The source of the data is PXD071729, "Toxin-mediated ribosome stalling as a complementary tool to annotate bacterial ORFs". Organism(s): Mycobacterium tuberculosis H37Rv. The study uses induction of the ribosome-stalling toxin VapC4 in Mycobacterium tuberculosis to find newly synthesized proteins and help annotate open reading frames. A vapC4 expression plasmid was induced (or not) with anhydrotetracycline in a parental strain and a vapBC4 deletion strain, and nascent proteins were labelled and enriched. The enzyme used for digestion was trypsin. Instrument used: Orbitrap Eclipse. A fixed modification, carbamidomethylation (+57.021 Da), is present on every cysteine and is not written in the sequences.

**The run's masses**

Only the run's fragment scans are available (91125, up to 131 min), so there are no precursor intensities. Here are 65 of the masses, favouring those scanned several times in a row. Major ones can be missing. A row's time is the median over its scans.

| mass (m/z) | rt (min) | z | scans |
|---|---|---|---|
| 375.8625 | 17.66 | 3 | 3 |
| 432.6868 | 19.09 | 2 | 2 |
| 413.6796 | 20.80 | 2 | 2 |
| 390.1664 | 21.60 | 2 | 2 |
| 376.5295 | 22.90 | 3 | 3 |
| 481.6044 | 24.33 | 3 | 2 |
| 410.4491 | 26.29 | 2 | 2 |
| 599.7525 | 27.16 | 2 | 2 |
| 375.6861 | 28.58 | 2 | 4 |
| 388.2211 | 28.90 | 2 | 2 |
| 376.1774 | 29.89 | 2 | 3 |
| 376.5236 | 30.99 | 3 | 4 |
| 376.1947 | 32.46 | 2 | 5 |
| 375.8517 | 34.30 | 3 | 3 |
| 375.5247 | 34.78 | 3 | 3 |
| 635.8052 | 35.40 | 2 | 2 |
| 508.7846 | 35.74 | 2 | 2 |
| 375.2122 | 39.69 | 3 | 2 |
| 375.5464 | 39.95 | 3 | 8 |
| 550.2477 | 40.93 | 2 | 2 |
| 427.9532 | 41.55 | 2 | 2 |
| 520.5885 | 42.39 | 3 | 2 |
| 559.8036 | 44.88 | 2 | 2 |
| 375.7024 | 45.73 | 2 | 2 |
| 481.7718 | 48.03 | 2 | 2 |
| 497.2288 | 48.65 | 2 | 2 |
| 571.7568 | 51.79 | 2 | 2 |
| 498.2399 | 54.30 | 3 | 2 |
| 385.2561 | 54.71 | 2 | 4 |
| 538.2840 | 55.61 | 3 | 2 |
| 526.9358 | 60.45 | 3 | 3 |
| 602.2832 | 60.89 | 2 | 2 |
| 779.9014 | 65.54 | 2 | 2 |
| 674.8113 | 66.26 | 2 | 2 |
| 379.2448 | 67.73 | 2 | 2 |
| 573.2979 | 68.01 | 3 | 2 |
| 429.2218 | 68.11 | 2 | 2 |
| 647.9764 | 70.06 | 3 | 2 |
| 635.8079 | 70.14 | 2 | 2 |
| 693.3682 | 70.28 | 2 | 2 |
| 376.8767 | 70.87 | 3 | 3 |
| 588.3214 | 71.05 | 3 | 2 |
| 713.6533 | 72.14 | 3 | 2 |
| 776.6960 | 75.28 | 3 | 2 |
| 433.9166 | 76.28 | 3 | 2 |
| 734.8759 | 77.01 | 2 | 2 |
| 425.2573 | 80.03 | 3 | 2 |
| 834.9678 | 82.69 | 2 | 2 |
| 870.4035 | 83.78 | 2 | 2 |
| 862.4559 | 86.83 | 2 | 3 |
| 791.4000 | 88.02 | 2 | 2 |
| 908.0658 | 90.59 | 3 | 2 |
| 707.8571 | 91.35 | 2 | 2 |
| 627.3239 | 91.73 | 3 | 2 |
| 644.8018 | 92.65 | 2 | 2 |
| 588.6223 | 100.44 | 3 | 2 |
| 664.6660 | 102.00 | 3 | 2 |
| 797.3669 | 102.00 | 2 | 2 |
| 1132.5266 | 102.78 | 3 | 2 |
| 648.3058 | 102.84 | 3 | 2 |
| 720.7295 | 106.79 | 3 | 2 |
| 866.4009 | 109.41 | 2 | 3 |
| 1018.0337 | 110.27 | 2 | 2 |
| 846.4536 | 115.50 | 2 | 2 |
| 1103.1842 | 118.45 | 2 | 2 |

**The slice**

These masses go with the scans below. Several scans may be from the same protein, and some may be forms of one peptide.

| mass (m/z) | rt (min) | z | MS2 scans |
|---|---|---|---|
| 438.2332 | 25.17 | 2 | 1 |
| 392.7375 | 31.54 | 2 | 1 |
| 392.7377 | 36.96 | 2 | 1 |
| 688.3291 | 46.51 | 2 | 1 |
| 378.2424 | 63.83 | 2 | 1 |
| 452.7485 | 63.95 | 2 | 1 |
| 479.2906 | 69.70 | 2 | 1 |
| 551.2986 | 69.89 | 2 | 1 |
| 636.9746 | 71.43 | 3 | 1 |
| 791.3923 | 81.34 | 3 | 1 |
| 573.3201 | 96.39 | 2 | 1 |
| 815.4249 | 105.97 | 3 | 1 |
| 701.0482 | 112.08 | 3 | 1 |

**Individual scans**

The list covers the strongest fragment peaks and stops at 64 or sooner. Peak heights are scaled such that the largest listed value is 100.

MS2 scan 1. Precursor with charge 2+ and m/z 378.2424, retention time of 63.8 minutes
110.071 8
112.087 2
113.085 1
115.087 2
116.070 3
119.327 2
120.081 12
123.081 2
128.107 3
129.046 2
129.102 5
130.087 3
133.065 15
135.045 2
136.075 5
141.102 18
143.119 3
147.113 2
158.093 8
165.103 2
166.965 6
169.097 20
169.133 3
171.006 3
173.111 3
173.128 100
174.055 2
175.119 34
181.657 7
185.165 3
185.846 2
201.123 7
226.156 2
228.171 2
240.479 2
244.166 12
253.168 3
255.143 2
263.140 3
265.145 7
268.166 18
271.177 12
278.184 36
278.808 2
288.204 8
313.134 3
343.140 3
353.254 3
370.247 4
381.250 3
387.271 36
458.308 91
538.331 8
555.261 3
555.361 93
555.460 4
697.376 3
Ranked matches: {"SLPAVLR": 0.99}
Annotation: 173.128 a2; 555.361 y5; 458.308 y4; 387.271 y3; 278.184 y5 2+; 175.119 y1; 169.097 internal PA; 141.102 internal PA-CO; 268.166 internal PAV; 271.177 y2-NH3; 288.204 y2; 538.331 y5-NH3; 158.093 y1-NH3; 201.123 b2; 370.247 y3-NH3; 381.250 internal LPAV; 112.087 imm R-NH3

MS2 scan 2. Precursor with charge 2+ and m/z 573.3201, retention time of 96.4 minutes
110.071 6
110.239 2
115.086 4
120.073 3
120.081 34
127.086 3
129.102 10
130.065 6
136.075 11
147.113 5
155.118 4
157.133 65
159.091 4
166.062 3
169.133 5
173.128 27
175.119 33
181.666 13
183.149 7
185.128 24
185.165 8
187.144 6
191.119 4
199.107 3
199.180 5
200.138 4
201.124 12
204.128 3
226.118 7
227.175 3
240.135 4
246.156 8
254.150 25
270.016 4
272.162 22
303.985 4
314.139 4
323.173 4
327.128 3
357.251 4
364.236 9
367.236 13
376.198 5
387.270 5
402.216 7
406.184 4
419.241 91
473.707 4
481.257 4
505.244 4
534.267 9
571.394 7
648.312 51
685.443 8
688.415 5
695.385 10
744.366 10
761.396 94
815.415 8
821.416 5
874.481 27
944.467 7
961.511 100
Ranked matches: {"ALSILNDPFR": 0.99}
Annotation: 961.511 y8; 761.396 y6; 419.241 y3; 157.133 a2; 648.312 y5; 120.081 imm F; 175.119 y1; 173.128 internal LS-CO; 874.481 y7; 254.150 b3-H2O; 185.128 b2; 272.162 b3; 367.236 b4-H2O; 201.124 internal LS; 744.366 y6-NH3; 534.267 y4; 402.216 y3-NH3; 199.180 internal IL-CO; 481.257 y8 2+; 327.128 internal NDP; 227.175 internal IL

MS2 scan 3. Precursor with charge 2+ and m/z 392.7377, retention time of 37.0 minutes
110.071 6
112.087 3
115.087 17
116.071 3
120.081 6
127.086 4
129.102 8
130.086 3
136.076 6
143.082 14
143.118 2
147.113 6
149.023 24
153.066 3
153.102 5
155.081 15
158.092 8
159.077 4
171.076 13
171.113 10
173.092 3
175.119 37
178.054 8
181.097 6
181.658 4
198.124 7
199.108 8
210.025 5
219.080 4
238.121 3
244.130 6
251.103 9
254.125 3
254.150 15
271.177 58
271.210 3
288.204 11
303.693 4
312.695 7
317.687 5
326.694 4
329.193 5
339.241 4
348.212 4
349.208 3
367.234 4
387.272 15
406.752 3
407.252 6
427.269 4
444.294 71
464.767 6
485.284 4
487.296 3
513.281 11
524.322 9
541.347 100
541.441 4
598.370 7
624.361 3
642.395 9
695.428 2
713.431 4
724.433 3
Ranked matches: {"AATPGVIR": 0.99}
Annotation: 541.347 y5; 444.294 y4; 271.177 y5 2+; 175.119 y1; 115.087 a2; 155.081 internal PG; 254.150 internal PGV; 387.272 y3; 143.082 b2; 288.204 y2; 171.113 internal TP-CO; 524.322 y5-NH3; 642.395 y6; 158.092 y1-NH3; 199.108 internal TP; 312.695 y6-H2O 2+; 181.097 internal TP-H2O; 244.130 b3; 127.086 internal PG-CO; 367.234 internal PGVI; 427.269 y4-NH3; 713.431 y7; 348.212 y7-H2O 2+; 173.092 internal AT; 112.087 imm R-NH3; 695.428 y7-H2O

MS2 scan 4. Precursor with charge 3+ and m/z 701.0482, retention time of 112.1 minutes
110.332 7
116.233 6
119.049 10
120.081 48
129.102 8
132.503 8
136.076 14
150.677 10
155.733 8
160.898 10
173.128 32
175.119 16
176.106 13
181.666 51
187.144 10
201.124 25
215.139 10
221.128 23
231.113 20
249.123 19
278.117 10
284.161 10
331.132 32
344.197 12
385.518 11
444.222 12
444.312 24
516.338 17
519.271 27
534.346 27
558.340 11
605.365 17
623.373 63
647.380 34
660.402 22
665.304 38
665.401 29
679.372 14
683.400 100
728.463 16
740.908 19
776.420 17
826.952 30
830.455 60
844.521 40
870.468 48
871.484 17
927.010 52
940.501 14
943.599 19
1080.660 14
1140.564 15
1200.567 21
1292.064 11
Ranked matches: {"FTLSTADGLDHVLAGIITTR": 0.99}
Annotation: 683.400 y13 2+; 927.010 y18 2+; 870.468 y17 2+; 120.081 imm F; 844.521 y8; 826.952 y16 2+; 221.128 a2; 660.402 y6; 231.113 b2-H2O; 740.908 y14 2+; 943.599 y9; 249.123 b2; 776.420 y15 2+; 175.119 y1; 1080.660 y10; 344.197 b3-H2O

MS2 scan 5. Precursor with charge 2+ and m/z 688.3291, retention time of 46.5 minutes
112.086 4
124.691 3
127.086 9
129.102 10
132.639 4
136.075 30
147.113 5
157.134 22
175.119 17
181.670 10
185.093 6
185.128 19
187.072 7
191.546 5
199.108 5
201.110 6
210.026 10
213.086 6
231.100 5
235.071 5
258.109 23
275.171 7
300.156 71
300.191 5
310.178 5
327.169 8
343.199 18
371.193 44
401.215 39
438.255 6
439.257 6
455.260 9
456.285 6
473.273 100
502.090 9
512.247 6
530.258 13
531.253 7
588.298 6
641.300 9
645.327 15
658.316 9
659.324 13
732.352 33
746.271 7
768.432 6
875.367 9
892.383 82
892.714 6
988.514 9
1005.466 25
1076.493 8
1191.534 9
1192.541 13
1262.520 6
Ranked matches: {"LADAICSGDPTGAK": 0.99}
Annotation: 473.273 y5; 892.383 y9; 300.156 b3; 371.193 b4; 732.352 y8; 1005.466 y10; 258.109 internal ADA; 157.134 a2; 185.128 b2; 343.199 a4; 645.327 y7; 129.102 y1-H2O; 875.367 y9-NH3; 455.260 y5-H2O; 1191.534 y12; 1076.493 y11; 187.072 internal AD; 275.171 y3; 588.298 y6; 213.086 internal DP; 185.093 internal DP-CO; 147.113 y1; 199.108 internal PT

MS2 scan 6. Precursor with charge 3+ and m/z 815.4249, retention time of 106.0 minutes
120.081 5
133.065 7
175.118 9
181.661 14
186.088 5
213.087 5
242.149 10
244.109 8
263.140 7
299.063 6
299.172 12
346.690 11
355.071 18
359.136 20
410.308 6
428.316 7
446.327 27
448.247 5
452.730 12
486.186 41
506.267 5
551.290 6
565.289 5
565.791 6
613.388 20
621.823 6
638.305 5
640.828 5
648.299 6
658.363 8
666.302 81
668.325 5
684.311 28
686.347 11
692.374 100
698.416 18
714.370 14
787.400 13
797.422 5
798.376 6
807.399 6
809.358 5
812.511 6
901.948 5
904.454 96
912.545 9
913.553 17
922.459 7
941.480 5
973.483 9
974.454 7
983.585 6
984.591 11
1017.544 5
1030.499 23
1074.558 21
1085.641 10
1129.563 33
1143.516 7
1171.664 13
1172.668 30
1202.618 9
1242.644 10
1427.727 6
Ranked matches: {"TSSVFHTNVGVLQGLPDPFTATR": 0.99}
Annotation: 692.374 y6; 904.454 y8; 1129.563 b11; 1030.499 b10; 1074.558 y10; 714.370 b14 2+; 452.730 y8 2+; 299.172 internal LQG; 346.690 y6 2+; 242.149 internal LQ; 1242.644 b12; 1202.618 y11; 973.483 b9; 175.118 y1; 658.363 y12 2+; 565.791 b11 2+ isotope; 807.399 y7; 1427.727 b14; 621.823 b12 2+; 120.081 imm F; 213.087 internal PD; 186.088 internal QG; 448.247 y4; 1017.544 y9; 565.289 b11 2+
Looks chimeric with: GWDVSTATLPELLAR [z=2] - 244.109 b2; 359.136 b3; 698.416 y6; 983.585 y9; 1171.664 y11

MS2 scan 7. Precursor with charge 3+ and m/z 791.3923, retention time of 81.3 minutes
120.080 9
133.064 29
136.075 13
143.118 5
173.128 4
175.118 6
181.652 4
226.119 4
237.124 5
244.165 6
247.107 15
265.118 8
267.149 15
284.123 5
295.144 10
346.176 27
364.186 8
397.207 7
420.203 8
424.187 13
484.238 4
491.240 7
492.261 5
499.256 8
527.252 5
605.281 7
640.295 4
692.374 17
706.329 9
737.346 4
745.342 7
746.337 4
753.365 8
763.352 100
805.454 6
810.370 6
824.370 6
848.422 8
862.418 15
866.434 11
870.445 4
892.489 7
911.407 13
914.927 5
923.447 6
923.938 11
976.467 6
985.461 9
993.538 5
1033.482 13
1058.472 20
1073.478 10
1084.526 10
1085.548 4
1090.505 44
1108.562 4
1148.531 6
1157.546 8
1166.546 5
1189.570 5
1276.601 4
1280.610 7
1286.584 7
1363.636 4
Ranked matches: {"VASAAEHSLPQGDDTSLSIVMSR at M+1": 0.90}
Annotation: 1090.505 b22-NH3 2+; 692.374 y6; 866.434 b9; 848.422 b9-H2O; 892.489 y8; 1280.610 y12; 175.118 y1; 805.454 y7; 492.261 y4; 143.118 a2; 993.538 y9; 1108.562 y10

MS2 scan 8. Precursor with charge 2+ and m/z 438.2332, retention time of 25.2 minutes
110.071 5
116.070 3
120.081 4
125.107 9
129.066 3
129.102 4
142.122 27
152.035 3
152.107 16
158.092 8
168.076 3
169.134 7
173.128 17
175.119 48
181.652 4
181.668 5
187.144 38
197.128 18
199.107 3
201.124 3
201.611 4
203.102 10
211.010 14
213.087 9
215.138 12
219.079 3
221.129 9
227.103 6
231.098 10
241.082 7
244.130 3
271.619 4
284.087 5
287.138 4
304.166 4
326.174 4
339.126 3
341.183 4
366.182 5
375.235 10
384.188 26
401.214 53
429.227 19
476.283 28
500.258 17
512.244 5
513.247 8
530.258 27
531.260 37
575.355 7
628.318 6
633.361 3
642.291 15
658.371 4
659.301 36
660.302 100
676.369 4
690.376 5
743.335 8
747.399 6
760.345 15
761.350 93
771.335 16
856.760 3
Ranked matches: {"QGDVTTVR": 0.99}
Annotation: 175.119 y1; 476.283 y4; 429.227 p-H2O 2+; 375.235 y3; 158.092 a2; 575.355 y5; 747.399 y7; 284.087 b3-NH3; 690.376 y6; 168.076 b2-H2O
Looks chimeric with: LTEEPER [z=2] - 215.138 b2; 401.214 y3; 530.258 y4; 659.301 y5; 760.345 y6

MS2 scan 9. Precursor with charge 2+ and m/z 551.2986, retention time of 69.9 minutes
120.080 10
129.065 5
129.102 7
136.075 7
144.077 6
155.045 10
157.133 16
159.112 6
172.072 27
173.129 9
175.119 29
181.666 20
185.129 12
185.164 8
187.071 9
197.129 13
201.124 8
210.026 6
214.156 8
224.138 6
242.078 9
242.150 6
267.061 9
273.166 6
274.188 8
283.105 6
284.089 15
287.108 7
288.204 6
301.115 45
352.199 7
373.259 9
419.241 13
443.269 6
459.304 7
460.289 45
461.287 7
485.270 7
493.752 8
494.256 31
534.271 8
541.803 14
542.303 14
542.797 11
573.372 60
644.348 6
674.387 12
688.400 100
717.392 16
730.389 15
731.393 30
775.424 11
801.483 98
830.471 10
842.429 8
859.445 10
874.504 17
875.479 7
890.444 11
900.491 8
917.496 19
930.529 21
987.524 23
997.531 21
Ranked matches: {"NGELDISVVR": 0.99}
Annotation: 688.400 y6; 801.483 y7; 573.372 y5; 301.115 b3; 460.289 y4; 175.119 y1; 172.072 b2; 930.529 y8; 284.089 b3-NH3; 155.045 b2-NH3; 173.129 internal IS-CO; 187.071 internal GE; 373.259 y3; 274.188 y2; 201.124 internal IS; 485.270 y9-H2O 2+; 144.077 a2; 283.105 b3-H2O

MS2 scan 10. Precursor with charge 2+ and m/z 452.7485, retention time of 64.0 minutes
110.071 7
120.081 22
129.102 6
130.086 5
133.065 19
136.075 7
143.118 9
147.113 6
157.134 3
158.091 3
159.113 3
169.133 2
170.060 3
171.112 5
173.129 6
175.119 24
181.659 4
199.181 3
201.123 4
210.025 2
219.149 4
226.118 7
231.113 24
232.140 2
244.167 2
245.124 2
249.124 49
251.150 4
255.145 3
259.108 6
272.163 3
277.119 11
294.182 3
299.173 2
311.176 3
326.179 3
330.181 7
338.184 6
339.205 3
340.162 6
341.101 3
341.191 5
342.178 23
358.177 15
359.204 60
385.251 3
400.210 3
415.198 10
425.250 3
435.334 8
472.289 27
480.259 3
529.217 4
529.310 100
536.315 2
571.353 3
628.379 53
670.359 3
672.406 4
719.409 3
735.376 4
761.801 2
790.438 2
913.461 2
Ranked matches: {"EFVGLPSR": 0.99}
Annotation: 529.310 y5; 359.204 y3; 628.379 y6; 249.124 a2; 472.289 y4; 175.119 y1; 342.178 y3-NH3; 120.081 imm F; 358.177 b3-H2O; 277.119 b2; 415.198 b4-H2O; 143.118 internal GL-CO; 259.108 b2-H2O; 341.191 y3-H2O; 171.112 internal GL; 158.091 y1-NH3; 245.124 y2-NH3

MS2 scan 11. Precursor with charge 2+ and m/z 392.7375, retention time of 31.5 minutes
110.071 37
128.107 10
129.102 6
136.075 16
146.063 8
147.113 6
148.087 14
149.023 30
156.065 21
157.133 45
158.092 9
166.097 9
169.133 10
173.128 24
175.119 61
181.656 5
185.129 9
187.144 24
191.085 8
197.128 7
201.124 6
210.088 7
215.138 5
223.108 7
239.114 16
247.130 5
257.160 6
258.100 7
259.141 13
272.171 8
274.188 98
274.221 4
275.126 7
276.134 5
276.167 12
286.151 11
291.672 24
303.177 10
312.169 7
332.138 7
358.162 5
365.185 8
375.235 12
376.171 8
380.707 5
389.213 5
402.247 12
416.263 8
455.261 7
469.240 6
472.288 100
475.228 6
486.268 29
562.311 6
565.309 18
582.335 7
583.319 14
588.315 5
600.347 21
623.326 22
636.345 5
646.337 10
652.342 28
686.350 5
Ranked matches: {"ALQPVTR": 0.99}
Annotation: 472.288 y4; 175.119 y1; 157.133 a2; 291.672 y5-H2O 2+; 600.347 y5; 583.319 y5-NH3; 259.141 y2-NH3; 276.167 y2; 375.235 y3; 158.092 y1-NH3; 185.129 b2; 455.261 y4-NH3; 582.335 y5-H2O

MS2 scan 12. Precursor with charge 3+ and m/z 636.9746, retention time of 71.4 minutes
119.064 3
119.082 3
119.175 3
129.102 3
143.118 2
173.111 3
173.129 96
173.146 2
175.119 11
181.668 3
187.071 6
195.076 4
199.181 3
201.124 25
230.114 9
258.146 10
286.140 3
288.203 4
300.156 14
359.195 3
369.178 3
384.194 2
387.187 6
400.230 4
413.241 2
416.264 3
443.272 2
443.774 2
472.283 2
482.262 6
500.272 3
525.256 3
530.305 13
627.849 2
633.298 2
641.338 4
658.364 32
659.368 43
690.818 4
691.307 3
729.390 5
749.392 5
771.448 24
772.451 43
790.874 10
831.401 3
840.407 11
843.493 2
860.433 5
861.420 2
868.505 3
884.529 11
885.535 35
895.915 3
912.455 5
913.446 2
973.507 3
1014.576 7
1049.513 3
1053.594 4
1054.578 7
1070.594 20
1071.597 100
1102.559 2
Ranked matches: {"TQVSIDTDHYFTTPGAR": 0.90}
Annotation: 175.119 y1; 840.407 y15 2+; 790.874 y14 2+; 230.114 b2; 912.455 y8; 749.392 y7; 690.818 y12 2+; 400.230 y4; 1049.513 y9; 831.401 y15-H2O 2+; 525.256 y9 2+; 895.915 y16-NH3 2+; 633.298 y11 2+
Looks chimeric with: TVGELIQNQIR [z=2] - 201.124 b2; 258.146 b3; 288.203 y2; 387.187 b4; 416.264 y3; 500.272 b5; 530.305 y4; 658.364 y5; 771.448 y6; 884.529 y7; 1070.594 y9

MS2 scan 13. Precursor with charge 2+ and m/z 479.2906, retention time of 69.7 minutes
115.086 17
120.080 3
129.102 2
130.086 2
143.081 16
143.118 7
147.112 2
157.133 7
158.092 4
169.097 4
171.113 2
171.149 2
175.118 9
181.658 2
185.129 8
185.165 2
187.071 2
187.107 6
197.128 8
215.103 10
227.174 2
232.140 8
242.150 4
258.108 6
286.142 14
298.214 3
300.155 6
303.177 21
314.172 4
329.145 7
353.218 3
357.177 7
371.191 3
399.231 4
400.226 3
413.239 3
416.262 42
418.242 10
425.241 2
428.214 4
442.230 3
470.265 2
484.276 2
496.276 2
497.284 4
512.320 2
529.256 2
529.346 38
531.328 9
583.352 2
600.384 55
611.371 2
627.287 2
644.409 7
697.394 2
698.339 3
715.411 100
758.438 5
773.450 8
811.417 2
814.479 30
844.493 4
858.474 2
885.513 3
Ranked matches: {"LAELLGVSR": 0.80, "IAELERVK": 0.10}
Annotation (first sequence): 418.242 y4; 531.328 y5; 175.118 y1; 773.450 y7; 185.129 b2; 644.409 y6; 157.133 a2; 314.172 b3; 844.493 y8; 158.092 y1-NH3; 400.226 y4-H2O

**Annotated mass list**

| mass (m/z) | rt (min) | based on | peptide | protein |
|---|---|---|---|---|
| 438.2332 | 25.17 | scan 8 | QGDVTTVR | mce2R |
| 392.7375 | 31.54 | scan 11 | ALQPVTR | mce2R |
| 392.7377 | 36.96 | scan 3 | AATPGVIR | Alpha/beta hydrolase (P95229) |
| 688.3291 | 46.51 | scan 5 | LADAICSGDPTGAK | mce2R |
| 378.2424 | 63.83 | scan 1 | SLPAVLR | trpG |
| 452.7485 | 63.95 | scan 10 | EFVGLPSR | Alpha/beta hydrolase (P95229) |
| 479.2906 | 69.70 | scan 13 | LAELLGVSR (uncertain) | mce2R, if the peptide is right |
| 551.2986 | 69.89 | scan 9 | NGELDISVVR | mce2R |
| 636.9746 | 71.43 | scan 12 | TQVSIDTDHYFTTPGAR | Alpha/beta hydrolase (P95229) |
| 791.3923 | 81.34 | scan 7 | VASAAEHSLPQGDDTSLSIVMSR at M+1 | lpqM |
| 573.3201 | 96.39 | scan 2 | ALSILNDPFR | lpqM |
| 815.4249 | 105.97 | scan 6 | TSSVFHTNVGVLQGLPDPFTATR | trpG |
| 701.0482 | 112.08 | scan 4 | FTLSTADGLDHVLAGIITTR | lpqM |

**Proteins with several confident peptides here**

- Scans 1 and 6: 2 peptides of Anthranilate synthase component 2 (trpG, P9WN35). These scans cover residues 108-130 and 140-146 of its 232 residues.
- Scans 2, 4 and 7: 3 peptides of Possible lipoprotein peptidase LpqM (lpqM, P96265). These scans cover residues 47-56, 225-244 and 375-397 of its 498 residues.
- Scans 3, 10 and 12: 3 peptides of Alpha/beta hydrolase (Rv0272c, P95229). These scans cover residues 5-20 and 345-361 of its 377 residues.
- Scans 5, 8, 9 and 11: 4 peptides of HTH-type transcriptional regulator Mce2R (mce2R, P9WMG5). These scans cover residues 2-8, 68-75, 93-102 and 202-215 of its 240 residues. Scan 13 may belong here too.